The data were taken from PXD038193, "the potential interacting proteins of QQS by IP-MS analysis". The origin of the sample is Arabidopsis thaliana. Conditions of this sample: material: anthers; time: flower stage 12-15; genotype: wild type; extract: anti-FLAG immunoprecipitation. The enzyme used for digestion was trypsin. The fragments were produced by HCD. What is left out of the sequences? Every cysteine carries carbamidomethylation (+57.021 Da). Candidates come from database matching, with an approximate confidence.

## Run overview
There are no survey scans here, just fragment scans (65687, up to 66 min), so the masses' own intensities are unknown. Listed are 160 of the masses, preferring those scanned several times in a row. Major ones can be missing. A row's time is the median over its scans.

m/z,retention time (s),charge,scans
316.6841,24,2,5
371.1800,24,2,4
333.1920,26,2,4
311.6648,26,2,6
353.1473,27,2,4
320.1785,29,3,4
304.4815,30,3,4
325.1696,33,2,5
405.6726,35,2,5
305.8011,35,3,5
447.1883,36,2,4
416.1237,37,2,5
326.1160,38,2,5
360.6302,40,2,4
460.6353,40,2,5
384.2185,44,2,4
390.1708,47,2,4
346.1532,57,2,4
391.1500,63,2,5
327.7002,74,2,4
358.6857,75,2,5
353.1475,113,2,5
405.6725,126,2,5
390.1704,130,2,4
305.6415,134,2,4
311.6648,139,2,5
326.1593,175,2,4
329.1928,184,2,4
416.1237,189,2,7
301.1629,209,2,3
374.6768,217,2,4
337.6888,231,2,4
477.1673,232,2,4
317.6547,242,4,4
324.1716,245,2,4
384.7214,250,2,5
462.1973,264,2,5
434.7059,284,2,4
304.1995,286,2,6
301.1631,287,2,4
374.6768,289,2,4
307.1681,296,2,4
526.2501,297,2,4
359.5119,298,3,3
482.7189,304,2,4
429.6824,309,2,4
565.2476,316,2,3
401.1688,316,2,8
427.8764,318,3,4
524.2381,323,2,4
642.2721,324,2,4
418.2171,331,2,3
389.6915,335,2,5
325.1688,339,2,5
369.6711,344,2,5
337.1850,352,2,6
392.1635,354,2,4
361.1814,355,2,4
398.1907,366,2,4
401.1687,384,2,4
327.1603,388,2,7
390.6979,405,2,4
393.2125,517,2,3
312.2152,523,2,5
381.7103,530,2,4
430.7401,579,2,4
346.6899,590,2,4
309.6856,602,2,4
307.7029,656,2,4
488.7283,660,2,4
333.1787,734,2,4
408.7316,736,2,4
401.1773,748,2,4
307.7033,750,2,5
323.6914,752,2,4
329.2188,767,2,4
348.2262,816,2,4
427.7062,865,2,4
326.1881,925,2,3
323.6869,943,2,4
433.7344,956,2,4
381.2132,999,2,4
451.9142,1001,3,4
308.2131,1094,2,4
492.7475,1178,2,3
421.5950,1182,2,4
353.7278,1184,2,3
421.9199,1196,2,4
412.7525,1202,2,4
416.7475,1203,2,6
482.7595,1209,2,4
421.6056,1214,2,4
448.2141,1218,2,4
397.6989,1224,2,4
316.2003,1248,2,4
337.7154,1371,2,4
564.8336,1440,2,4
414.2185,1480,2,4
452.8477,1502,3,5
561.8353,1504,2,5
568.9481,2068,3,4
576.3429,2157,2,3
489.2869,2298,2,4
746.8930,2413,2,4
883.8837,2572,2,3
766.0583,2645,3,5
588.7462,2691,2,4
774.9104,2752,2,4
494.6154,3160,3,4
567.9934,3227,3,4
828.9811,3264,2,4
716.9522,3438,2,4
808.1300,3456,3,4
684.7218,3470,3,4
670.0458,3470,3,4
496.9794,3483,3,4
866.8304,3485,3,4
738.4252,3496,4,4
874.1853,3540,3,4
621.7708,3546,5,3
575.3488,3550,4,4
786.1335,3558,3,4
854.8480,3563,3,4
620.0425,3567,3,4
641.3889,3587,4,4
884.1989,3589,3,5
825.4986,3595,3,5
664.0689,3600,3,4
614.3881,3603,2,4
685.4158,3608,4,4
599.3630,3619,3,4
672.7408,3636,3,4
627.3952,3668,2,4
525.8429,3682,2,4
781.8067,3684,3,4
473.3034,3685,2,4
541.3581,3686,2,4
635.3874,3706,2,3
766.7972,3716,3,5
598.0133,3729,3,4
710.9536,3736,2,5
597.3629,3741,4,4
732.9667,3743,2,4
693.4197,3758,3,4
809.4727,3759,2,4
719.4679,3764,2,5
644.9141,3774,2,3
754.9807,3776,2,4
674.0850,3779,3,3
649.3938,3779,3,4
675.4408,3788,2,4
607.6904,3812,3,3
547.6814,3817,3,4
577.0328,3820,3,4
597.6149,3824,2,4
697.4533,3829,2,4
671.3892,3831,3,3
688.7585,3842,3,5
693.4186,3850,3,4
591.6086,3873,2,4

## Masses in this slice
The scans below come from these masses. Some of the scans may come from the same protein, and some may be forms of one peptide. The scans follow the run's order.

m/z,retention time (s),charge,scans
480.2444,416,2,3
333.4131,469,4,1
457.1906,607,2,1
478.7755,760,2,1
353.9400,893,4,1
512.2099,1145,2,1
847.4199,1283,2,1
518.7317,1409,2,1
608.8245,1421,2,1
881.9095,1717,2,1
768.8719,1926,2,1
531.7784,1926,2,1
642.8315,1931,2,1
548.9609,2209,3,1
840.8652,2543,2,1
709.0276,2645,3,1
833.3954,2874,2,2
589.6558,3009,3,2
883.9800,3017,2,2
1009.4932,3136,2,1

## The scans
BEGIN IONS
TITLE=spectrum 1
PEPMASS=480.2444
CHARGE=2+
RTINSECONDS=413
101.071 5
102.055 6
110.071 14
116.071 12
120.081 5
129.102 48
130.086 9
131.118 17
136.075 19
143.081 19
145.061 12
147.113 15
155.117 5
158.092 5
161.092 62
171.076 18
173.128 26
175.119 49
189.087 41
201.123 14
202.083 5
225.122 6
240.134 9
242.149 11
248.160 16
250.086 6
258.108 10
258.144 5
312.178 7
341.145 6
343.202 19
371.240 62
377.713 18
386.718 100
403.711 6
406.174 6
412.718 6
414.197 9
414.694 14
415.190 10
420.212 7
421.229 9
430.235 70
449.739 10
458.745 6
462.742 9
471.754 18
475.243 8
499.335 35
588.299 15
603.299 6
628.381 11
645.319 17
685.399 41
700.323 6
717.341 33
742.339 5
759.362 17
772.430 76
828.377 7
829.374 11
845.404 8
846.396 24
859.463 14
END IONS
Fragment annotation:
147.113  y1 +K
248.160  y2 +T
420.212  y4 +GD
588.299  y6 +PA
645.319  y7 +G
759.362  y8 +N
846.396  y9 +S
201.123  b2 +LS
129.102  y1-H2O
130.086  y1-NH3
742.339  y8-NH3
828.377  y9-H2O
829.374  y9-NH3
414.694  y9-H2O++
415.190  y9-NH3++
173.128  a2
Peptide matches:
1) LSNGPAGDTK (prob. 99%)

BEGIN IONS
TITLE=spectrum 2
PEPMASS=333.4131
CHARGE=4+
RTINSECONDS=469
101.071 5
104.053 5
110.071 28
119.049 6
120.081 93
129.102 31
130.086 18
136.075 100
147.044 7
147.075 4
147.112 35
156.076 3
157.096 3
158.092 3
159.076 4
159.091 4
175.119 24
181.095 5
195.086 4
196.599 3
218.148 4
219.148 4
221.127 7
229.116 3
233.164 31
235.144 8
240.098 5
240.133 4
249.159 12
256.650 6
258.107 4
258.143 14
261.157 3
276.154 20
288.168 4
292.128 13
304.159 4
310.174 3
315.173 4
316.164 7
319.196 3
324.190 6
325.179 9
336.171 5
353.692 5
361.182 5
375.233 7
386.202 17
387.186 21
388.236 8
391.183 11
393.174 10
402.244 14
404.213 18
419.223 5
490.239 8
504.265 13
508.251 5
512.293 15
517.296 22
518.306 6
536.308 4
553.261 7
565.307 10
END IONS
Fragment annotation:
175.119  y1 +R
375.233  y3 +VT
512.293  y4 +H
256.650  y4++
325.179  y5++ +H
353.692  y6++ +G
404.213  y7++ +T
292.128  b2 +YQ
393.174  b3 +T
158.092  y1-NH3
101.071  Q immonium
104.053  M immonium
110.071  H immonium
136.075  Y immonium
Peptide matches:
1) YQTMTGHHVTR (prob. 99%)

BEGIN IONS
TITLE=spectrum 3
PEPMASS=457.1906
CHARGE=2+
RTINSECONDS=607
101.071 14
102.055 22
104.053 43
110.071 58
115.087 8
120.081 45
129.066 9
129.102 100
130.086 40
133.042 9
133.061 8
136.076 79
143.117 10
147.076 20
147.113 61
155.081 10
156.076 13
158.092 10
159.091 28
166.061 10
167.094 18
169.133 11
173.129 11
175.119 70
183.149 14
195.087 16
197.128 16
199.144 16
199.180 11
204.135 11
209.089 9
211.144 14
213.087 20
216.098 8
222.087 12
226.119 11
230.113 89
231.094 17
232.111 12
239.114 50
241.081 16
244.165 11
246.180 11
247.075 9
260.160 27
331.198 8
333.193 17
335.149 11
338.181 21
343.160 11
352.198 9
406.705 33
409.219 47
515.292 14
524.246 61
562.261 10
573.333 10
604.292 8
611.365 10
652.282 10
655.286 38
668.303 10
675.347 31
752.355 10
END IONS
Fragment annotation:
175.119  y1 +R
338.181  y2 +Y
409.219  y3 +A
524.246  y4 +D
655.286  y5 +M
158.092  y1-NH3
241.081  b2-H2O
102.055  a1
231.094  a2
104.053  M immonium
136.076  Y immonium
Peptide matches:
1) EEMDAYR (prob. 90%)

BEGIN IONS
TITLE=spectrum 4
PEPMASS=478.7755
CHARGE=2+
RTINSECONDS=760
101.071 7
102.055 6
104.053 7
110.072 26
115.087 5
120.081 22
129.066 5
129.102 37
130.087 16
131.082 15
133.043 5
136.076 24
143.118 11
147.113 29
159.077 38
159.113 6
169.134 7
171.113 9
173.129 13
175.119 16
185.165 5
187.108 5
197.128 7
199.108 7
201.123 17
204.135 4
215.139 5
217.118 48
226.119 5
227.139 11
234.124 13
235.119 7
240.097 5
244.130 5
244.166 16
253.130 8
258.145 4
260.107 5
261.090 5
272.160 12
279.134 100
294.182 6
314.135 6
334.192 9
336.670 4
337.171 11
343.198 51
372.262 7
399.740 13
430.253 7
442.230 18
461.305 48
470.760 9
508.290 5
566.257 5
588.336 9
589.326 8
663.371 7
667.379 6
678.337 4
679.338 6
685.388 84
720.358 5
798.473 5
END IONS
Fragment annotation:
147.113  y1 +K
244.166  y2 +P
372.262  y3 +K
588.336  y5 +TD
685.388  y6 +P
343.198  y6++
798.473  y7 +L
399.740  y7++
159.077  b2 +SA
272.160  b3 +L
129.102  y1-H2O
130.087  y1-NH3
227.139  y2-NH3
667.379  y6-H2O
334.192  y6-H2O++
131.082  a2
314.135  internal PTD
442.230  internal PTDK
Peptide matches:
1) SALPTDKPK (prob. 99%)

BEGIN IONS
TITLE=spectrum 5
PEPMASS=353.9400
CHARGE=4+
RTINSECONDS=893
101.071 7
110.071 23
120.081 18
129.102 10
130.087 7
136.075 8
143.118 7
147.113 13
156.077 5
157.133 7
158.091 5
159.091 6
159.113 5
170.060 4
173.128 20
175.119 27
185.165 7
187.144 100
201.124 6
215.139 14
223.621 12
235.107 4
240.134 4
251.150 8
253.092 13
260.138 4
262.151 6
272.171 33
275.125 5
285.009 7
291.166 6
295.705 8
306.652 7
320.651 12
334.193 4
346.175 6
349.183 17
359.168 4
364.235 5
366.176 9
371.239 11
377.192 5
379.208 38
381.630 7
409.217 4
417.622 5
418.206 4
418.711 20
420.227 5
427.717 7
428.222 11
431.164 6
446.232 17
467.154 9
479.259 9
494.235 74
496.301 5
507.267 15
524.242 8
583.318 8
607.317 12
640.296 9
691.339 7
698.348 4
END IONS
Fragment annotation:
175.119  y1 +R
262.151  y2 +S
349.183  y3 +S
446.232  y4 +P
223.621  y4++
275.125  b2 +HH
640.296  b5 +IDH
320.651  b5++
377.192  b6++ +I
427.717  b7++ +T
158.091  y1-NH3
428.222  y4-H2O
418.711  b7-H2O++
366.176  internal HID
479.259  internal IDHI
110.071  H immonium
Peptide matches:
1) HHIDHITIPSSR (prob. 99%)

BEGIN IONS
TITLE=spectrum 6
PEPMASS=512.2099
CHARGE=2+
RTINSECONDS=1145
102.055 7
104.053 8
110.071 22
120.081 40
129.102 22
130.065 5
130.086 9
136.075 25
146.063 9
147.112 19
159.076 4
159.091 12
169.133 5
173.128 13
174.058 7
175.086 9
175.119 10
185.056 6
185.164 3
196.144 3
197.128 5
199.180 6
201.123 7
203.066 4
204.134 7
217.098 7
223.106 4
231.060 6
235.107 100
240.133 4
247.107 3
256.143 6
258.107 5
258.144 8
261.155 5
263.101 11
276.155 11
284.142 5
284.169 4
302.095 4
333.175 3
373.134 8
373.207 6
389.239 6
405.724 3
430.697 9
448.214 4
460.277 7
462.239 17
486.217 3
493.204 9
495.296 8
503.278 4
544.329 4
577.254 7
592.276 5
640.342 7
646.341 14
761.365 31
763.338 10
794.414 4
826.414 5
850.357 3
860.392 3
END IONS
Fragment annotation:
147.112  y1 +K
204.134  y2 +G
333.175  y3 +E
493.204  y4 +C
247.107  y4++
592.276  y5 +V
850.357  y7 +EE
174.058  b1 +(+42.01)-M
129.102  y1-H2O
130.086  y1-NH3
146.063  a1
102.055  E immonium
104.053  M immonium
Peptide matches:
1) (+42.01)-MEEVCEGK (prob. 90%)

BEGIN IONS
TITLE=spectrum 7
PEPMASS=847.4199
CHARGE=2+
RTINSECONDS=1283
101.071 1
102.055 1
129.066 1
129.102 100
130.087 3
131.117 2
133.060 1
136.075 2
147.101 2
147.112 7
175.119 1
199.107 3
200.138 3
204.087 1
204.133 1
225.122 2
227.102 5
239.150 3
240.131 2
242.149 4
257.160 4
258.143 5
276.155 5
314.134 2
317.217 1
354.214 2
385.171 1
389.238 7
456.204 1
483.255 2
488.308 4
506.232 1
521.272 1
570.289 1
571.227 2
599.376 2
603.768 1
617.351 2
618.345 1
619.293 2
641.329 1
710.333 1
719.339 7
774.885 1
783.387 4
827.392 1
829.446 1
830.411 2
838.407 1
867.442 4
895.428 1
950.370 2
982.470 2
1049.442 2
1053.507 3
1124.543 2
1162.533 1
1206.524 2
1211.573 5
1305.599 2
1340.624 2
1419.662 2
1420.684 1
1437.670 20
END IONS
Fragment annotation:
147.112  y1 +K
276.155  y2 +E
389.238  y3 +L
488.308  y4 +V
617.351  y5 +E
867.442  y7 +SY
982.470  y8 +D
1053.507  y9 +A
1124.543  y10 +A
1211.573  y11 +S
1340.624  y12 +E
1437.670  y13 +P
719.339  y13++
783.387  y14++ +K
129.066  b2 +GA
257.160  b3 +K
354.214  b4 +P
483.255  b5 +E
570.289  b6 +S
641.329  b7 +A
827.392  b9 +AD
1206.524  b12 +SYE
603.768  b12++
1305.599  b13 +V
129.102  y1-H2O
130.087  y1-NH3
258.143  y2-H2O
1419.662  y13-H2O
710.333  y13-H2O++
239.150  b3-H2O
240.131  b3-NH3
101.071  a2
838.407  precursor-H2O++
199.107  internal PE-CO
200.138  internal AK
227.102  internal PE
314.134  internal PES
385.171  internal PESA
102.055  E immonium
136.075  Y immonium
Peptide matches:
1) GAKPESAADSYEVLEK (prob. 99%)

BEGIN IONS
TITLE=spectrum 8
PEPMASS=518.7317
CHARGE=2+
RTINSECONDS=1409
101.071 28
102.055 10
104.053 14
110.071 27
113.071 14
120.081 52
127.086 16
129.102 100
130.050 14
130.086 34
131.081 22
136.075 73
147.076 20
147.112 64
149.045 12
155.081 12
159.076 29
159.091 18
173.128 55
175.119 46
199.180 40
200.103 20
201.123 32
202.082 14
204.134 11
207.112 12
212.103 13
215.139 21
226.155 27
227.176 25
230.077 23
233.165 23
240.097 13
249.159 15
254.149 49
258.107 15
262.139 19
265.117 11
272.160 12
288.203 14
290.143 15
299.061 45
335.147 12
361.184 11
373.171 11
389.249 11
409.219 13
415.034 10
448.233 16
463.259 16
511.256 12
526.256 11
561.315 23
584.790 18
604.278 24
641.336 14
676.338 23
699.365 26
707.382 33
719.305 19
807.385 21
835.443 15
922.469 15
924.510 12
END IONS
Fragment annotation:
175.119  y1 +R
335.147  y2 +C
448.233  y3 +I
561.315  y4 +L
676.338  y5 +D
807.385  y6 +M
230.077  b2 +ND
202.082  a2
104.053  M immonium
Peptide matches:
1) NDMDLICR (prob. 90%)
Probably co-isolated: LSQGNFTLR/2 at m/z 518.28, with b2 201.123, y2 288.203, y3 389.249, y6 707.382, y7 835.443, y8 922.469

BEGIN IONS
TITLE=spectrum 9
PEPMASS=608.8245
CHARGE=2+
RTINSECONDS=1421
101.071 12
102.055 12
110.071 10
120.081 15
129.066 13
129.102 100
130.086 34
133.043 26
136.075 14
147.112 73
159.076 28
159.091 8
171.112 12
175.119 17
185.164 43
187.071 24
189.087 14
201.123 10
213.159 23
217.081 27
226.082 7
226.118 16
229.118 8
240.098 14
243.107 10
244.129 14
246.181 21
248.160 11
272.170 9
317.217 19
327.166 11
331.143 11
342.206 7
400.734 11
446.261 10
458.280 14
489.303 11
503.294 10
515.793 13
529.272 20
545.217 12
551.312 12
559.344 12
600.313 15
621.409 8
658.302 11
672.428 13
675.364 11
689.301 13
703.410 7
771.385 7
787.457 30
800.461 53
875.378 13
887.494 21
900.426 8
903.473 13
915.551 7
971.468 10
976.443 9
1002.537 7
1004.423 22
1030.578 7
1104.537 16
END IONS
Fragment annotation:
147.112  y1 +K
246.181  y2 +V
317.217  y3 +A
446.261  y4 +E
559.344  y5 +I
672.428  y6 +I
787.457  y7 +D
915.551  y8 +K
458.280  y8++
1030.578  y9 +D
515.793  y9++
551.312  y10++ +A
187.071  b2 +DA
545.217  b5 +DKD
658.302  b6 +I
771.385  b7 +I
900.426  b8 +E
971.468  b9 +A
129.102  y1-H2O
130.086  y1-NH3
159.076  a2
600.313  precursor-NH3++
102.055  E immonium
Peptide matches:
1) DADKDIIEAVK (prob. 99%)

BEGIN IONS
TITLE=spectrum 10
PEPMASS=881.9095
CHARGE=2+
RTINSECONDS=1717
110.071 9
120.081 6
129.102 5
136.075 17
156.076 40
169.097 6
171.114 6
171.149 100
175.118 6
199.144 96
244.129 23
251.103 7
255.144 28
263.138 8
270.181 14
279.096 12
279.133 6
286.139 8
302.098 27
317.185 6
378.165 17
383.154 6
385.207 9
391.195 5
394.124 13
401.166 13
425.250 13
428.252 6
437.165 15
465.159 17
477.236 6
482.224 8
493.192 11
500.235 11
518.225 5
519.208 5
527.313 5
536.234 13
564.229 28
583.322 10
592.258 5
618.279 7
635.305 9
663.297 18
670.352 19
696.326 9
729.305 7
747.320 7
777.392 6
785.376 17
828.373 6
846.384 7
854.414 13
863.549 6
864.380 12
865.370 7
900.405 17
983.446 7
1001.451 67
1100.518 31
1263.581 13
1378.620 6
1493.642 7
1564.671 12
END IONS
Fragment annotation:
156.076  y1 +H
255.144  y2 +V
425.250  y4 +GI
583.322  y6 +GT
670.352  y7 +S
785.376  y8 +D
900.405  y9 +D
1001.451  y10 +T
1100.518  y11 +V
1263.581  y12 +Y
1378.620  y13 +D
1493.642  y14 +D
747.320  y14++
1564.671  y15 +A
199.144  b2 +VV
270.181  b3 +A
385.207  b4 +D
500.235  b5 +D
663.297  b6 +Y
983.446  y10-H2O
482.224  b5-H2O
171.149  a2
635.305  a6
171.114  internal VA
251.103  internal DY-CO
263.138  internal YV
279.096  internal DY
286.139  internal VAD
302.098  internal ADD
378.165  internal DYV
394.124  internal DDY
401.166  internal VADD
465.159  internal ADDY
493.192  internal DDYV
110.071  H immonium
136.075  Y immonium
Peptide matches:
1) VVADDYVTDDSGTGIVH (prob. 99%)

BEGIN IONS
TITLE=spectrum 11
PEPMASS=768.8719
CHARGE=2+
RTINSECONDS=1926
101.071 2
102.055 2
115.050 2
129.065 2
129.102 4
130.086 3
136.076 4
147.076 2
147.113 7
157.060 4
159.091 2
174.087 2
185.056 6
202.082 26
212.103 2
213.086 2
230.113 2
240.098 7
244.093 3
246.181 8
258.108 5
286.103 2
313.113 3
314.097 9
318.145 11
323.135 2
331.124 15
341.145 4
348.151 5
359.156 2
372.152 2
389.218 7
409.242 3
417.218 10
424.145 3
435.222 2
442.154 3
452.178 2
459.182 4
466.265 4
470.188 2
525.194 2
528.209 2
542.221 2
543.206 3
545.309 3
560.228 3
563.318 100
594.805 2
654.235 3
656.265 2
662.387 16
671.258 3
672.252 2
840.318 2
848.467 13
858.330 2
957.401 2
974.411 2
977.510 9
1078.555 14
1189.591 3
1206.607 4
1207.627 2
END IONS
Fragment annotation:
147.113  y1 +K
246.181  y2 +V
409.242  y3 +Y
466.265  y4 +G
563.318  y5 +P
662.387  y6 +V
848.467  y7 +W
977.510  y8 +E
1078.555  y9 +T
1206.607  y10 +Q
202.082  b2 +SN
331.124  b3 +E
459.182  b4 +Q
560.228  b5 +T
974.411  b8 +EWV
129.102  y1-H2O
130.086  y1-NH3
1189.591  y10-NH3
594.805  y10-H2O++
185.056  b2-NH3
313.113  b3-H2O
314.097  b3-NH3
442.154  b4-NH3
542.221  b5-H2O
543.206  b5-NH3
671.258  b6-H2O
672.252  b6-NH3
858.330  b7-NH3
957.401  b8-NH3
174.087  a2
212.103  internal QT-H2O
230.113  internal QT
240.098  internal EQ-H2O
244.093  internal NE
258.108  internal EQ
318.145  internal PGY
341.145  internal EQT-H2O
359.156  internal EQT
372.152  internal NEQ
101.071  Q immonium
102.055  E immonium
136.076  Y immonium
159.091  W immonium
Peptide matches:
1) SNEQTEWVPGYVK (prob. 99%)

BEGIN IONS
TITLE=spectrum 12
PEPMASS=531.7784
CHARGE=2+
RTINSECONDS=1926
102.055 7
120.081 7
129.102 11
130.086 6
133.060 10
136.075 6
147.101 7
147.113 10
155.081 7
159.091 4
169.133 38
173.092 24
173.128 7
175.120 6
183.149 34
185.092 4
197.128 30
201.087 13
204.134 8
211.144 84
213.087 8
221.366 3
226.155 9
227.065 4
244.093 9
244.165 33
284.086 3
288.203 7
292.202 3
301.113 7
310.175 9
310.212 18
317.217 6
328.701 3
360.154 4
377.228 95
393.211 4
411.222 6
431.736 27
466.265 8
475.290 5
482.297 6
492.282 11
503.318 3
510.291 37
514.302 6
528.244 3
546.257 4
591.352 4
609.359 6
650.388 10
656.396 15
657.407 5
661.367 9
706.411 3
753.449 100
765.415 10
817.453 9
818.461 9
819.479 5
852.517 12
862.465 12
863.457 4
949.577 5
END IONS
Fragment annotation:
147.113  y1 +K
204.134  y2 +G
317.217  y3 +L
503.318  y5 +SV
650.388  y6 +F
765.415  y7 +D
862.465  y8 +P
431.736  y8++
201.087  b2 +AE
129.102  y1-H2O
130.086  y1-NH3
173.092  a2
102.055  E immonium
120.081  F immonium
Peptide matches:
1) AEPDFSVLGK (prob. 99%)

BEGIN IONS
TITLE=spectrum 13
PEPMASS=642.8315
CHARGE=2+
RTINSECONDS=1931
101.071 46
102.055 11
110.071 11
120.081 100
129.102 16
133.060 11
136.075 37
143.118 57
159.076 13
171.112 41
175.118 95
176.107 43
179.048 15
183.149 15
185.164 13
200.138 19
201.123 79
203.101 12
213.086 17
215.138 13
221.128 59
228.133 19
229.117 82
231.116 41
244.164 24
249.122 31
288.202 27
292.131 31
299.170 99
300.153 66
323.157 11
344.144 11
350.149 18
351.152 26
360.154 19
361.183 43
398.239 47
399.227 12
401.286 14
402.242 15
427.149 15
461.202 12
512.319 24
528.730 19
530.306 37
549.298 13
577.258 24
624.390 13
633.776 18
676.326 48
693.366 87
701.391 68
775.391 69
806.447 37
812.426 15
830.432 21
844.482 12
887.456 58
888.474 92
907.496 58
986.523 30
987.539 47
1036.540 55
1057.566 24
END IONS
Fragment annotation:
175.118  y1 +R
288.202  y2 +L
402.242  y3 +N
530.306  y4 +Q
693.366  y5 +Y
806.447  y6 +L
907.496  y7 +T
1036.540  y8 +E
249.122  b2 +FT
231.116  b2-H2O
360.154  b3-H2O
461.202  b4-H2O
221.128  a2
101.071  Q immonium
102.055  E immonium
120.081  F immonium
136.075  Y immonium
Peptide matches:
1) FTETLYQNLR (prob. 99%)

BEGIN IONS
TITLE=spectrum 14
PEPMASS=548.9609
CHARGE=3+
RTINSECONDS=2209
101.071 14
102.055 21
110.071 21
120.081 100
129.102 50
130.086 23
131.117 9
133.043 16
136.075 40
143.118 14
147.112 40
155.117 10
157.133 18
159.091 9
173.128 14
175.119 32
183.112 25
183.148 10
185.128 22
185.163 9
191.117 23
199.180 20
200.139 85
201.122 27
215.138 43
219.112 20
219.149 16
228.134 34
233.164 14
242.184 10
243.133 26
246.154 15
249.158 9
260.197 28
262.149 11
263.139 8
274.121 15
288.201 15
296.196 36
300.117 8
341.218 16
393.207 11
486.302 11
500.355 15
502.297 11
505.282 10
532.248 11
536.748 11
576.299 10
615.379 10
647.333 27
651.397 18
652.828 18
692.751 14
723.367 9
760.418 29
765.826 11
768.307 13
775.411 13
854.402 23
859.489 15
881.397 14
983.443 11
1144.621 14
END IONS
Fragment annotation:
147.112  y1 +K
576.299  y5
647.333  y6 +A
760.418  y7 +L
859.489  y8 +V
1144.621  y11 +N(+0.98)GL
652.828  y12++ +C
228.134  b2 +NL
341.218  b3 +I
129.102  y1-H2O
130.086  y1-NH3
200.139  a2
102.055  E immonium
133.043  C(cam) immonium
Peptide matches:
1) NLICN(+0.98)GLVLAEDGKK (prob. 95%)

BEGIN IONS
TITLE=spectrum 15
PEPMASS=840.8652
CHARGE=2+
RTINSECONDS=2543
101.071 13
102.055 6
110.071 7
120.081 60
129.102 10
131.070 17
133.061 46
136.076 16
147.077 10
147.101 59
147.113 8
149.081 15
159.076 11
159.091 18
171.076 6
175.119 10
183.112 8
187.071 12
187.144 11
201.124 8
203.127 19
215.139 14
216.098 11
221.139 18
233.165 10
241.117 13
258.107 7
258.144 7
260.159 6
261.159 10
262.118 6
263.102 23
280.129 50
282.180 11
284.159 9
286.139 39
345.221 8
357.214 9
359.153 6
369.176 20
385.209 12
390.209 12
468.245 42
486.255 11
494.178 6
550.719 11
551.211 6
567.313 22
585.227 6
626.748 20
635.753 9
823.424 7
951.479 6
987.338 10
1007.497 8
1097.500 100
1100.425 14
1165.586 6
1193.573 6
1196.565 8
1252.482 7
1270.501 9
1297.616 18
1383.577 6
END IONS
Fragment annotation:
133.061  y1 +N
280.129  y2 +F
159.076  b2 +TG
987.338  b9
494.178  b9++
1100.425  b10 +L
550.719  b10++
262.118  y2-H2O
263.102  y2-NH3
585.227  b11-H2O++
1270.501  b12-H2O
635.753  b12-H2O++
1383.577  b13-H2O
102.055  E immonium
110.071  H immonium
120.081  F immonium
Peptide matches:
1) TGEDDCHTALSTLFN (prob. 80%)

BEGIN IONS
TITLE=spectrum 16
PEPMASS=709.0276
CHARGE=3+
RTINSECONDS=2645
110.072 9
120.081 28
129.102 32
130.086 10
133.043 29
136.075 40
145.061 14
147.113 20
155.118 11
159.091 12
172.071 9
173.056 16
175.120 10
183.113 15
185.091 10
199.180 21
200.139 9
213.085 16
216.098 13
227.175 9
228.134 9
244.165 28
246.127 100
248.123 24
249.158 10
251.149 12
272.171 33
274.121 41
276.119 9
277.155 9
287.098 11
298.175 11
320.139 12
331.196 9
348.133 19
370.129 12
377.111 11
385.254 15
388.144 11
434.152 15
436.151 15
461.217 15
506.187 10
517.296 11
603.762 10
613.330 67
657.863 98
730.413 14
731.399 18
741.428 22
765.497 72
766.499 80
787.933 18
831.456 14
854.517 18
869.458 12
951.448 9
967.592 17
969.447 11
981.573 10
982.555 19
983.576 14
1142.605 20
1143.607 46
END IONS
Fragment annotation:
147.113  y1 +K
517.296  y4 +EQI
730.413  y6 +NV
831.456  y7 +T
227.175  b2 +IL
129.102  y1-H2O
130.086  y1-NH3
613.330  y11-H2O++
951.448  b9-H2O
199.180  a2
110.072  H immonium
133.043  C(cam) immonium
Peptide matches:
1) ILCMHGGLSPDLTNVEQIK (prob. 90%)
Probably co-isolated: CLCTDPGLLLPR/2 at m/z 707.86, with y1 175.120, y2 272.171, b2 274.121, y3 385.254, b3 434.152, y7 765.497, y9 981.573

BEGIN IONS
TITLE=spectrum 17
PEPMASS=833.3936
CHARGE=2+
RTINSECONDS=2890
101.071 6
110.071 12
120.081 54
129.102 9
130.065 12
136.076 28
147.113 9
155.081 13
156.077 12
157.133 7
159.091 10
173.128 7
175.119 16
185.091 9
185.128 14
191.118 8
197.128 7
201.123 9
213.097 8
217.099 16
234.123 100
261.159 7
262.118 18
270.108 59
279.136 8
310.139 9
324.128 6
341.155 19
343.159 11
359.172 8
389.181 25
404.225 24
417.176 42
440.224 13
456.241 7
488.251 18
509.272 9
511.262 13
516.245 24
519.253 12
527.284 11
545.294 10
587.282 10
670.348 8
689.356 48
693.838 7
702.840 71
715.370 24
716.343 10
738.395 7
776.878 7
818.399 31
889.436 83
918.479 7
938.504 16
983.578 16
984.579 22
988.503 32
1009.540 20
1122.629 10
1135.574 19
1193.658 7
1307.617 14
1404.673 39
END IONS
Fragment annotation:
175.119  y1 +R
404.225  y3 +QT
519.253  y4 +D
689.356  y6 +GL
818.399  y7 +E
889.436  y8 +A
988.503  y9 +V
1135.574  y10 +F
1307.617  y12 +GD
1404.673  y13 +P
702.840  y13++
262.118  b2 +NF
359.172  b3 +P
693.838  y13-H2O++
234.123  a2
155.081  internal PG
270.108  internal PGD
417.176  internal FPGD
516.245  internal PGDFV
587.282  internal PGDFVA
101.071  Q immonium
120.081  F immonium
Peptide matches:
1) NFPGDFVAEGLDQTR (prob. 99%)

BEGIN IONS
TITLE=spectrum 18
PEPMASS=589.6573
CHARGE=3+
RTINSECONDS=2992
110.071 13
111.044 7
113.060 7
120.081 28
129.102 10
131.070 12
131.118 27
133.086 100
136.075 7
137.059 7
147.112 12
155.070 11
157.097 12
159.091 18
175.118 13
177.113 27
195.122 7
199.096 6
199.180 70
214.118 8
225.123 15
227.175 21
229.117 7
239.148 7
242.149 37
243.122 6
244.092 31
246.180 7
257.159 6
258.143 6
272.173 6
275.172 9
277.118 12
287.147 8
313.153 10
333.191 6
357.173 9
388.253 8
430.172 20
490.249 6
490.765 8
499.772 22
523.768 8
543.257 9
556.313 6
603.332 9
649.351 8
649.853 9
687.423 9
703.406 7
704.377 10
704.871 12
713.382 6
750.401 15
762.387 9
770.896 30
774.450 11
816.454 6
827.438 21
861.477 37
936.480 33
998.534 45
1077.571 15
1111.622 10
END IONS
Fragment annotation:
175.118  y1 +R
703.406  y6
774.450  y7 +A
861.477  y8 +S
998.534  y9 +H
499.772  y9++
1111.622  y10 +I
556.313  y10++
649.351  y11++ +W
713.382  y12++ +Q
770.896  y13++ +D
827.438  y14++ +L
227.175  b2 +IL
257.159  y2-NH3
490.765  y9-H2O++
704.377  y12-H2O++
704.871  y12-NH3++
762.387  y13-NH3++
199.180  a2
430.172  internal DQW
543.257  internal LDQW
110.071  H immonium
159.091  W immonium
649.853  y11++ 13C
Peptide matches:
1) ILDQWIHSATQSLVR (prob. 99%)

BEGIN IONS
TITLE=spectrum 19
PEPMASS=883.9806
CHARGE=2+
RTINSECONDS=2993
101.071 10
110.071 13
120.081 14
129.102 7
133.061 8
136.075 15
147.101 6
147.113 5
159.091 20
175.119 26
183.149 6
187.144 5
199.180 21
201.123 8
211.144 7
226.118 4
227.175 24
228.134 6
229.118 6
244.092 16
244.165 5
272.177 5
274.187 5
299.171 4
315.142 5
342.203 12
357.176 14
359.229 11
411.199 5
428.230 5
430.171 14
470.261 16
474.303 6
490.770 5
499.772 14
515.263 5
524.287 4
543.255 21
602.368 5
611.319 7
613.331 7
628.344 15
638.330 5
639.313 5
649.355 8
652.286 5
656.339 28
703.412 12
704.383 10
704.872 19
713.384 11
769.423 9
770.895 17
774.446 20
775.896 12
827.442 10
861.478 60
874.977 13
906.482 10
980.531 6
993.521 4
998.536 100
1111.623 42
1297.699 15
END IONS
The same neutral mass as scan 18, at another charge and at about the same time. Recurring here: scan 18's y8, y9, y9++, y10, y11++, y12++, y13++ and y14++.
Fragment annotation:
175.119  y1 +R
274.187  y2 +V
474.303  y4 +SL
602.368  y5 +Q
703.412  y6 +T
774.446  y7 +A
861.478  y8 +S
998.536  y9 +H
499.772  y9++
1111.623  y10 +I
1297.699  y11 +W
649.355  y11++
713.384  y12++ +Q
770.895  y13++ +D
827.442  y14++ +L
227.175  b2 +IL
342.203  b3 +D
470.261  b4 +Q
656.339  b5 +W
769.423  b6 +I
906.482  b7 +H
993.521  b8 +S
980.531  y9-H2O
490.770  y9-H2O++
704.383  y12-H2O++
704.872  y12-NH3++
638.330  b5-H2O
639.313  b5-NH3
199.180  a2
628.344  a5
874.977  precursor-H2O++
201.123  internal SL
229.118  internal LD
244.092  internal DQ
315.142  internal QW
357.176  internal LDQ
428.230  internal QWI
430.171  internal DQW
543.255  internal LDQW
101.071  Q immonium
110.071  H immonium
159.091  W immonium
Peptide matches:
1) ILDQWIHSATQSLVR (prob. 99%)

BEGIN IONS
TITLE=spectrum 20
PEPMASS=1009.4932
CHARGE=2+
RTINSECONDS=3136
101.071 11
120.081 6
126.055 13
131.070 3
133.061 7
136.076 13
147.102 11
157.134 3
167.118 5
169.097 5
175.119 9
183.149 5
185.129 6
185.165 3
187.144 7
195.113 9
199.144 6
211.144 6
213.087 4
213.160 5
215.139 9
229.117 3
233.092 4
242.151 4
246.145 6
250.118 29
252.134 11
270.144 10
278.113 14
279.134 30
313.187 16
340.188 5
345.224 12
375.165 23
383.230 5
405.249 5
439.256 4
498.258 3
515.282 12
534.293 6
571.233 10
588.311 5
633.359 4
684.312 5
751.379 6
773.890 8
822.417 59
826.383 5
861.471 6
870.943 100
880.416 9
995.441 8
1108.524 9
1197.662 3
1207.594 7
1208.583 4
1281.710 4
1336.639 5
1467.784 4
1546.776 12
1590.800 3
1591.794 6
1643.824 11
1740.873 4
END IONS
Fragment annotation:
175.119  y1 +R
345.224  y3 +AV
588.311  y6 +GAD
751.379  y7 +Y
880.416  y8 +E
995.441  y9 +D
1108.524  y10 +I
1207.594  y11 +V
1336.639  y12 +E
1546.776  y14 +PL
773.890  y14++
1643.824  y15 +P
822.417  y15++
1740.873  y16 +P
870.943  y16++
278.113  b2 +NY
375.165  b3 +P
250.118  a2
167.118  internal PP-CO
183.149  internal PL-CO
185.165  internal VI-CO
195.113  internal PP
211.144  internal PL
213.160  internal VI
229.117  internal EV
340.188  internal PLE
405.249  internal PPPL
439.256  internal PLEV
534.293  internal PPPLE
633.359  internal PPPLEV
136.076  Y immonium
Peptide matches:
1) NYPPPLEVIDEYGADAVR (prob. 99%)

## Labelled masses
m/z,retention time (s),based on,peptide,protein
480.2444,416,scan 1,LSNGPAGDTK,At4g10320
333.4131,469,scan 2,YQTMTGHHVTR,At4g10320
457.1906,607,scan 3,EEMDAYR,At4g10320
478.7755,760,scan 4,SALPTDKPK,At4g10320
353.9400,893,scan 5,HHIDHITIPSSR,At4g10320
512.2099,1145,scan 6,(+42.01)-MEEVCEGK,At4g10320
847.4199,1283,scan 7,GAKPESAADSYEVLEK,At4g10320
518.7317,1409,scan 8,NDMDLICR,TOPP2
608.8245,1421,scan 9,DADKDIIEAVK,At4g10320
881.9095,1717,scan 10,VVADDYVTDDSGTGIVH,At4g10320
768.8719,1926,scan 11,SNEQTEWVPGYVK,At4g10320
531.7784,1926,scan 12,AEPDFSVLGK,At4g10320
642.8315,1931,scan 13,FTETLYQNLR,At4g10320
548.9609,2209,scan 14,NLICN(+0.98)GLVLAEDGKK,At4g10320
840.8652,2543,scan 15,TGEDDCHTALSTLFN (uncertain),"At4g10320, if the peptide is right"
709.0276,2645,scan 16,ILCMHGGLSPDLTNVEQIK,TOPP2
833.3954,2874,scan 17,NFPGDFVAEGLDQTR,At4g10320
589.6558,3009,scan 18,ILDQWIHSATQSLVR,At4g10320
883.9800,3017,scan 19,ILDQWIHSATQSLVR,At4g10320
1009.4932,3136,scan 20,NYPPPLEVIDEYGADAVR,At4g10320

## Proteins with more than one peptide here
- Scans 1, 2, 3, 4, 5, 6, 7, 9, 10, 11, 12, 13, 14, 17, 18, 19 and 20: 16 peptides of Isoleucine--tRNA ligase, cytoplasmic (At4g10320, F4JLM5). These scans cover residues 1-8, 72-82, 266-274, 277-286, 294-309, 337-353, 402-412, 459-471, 531-542, 583-597, 618-632, 639-656, 723-737, 741-747, 808-817 and 919-928 of its 1190 residues. Scan 15 may belong here too.
- Scans 8 and 16: 2 peptides of Serine/threonine-protein phosphatase PP1 isozyme 2 (TOPP2, P48482). These scans cover residues 175-193 and 245-252 of its 312 residues.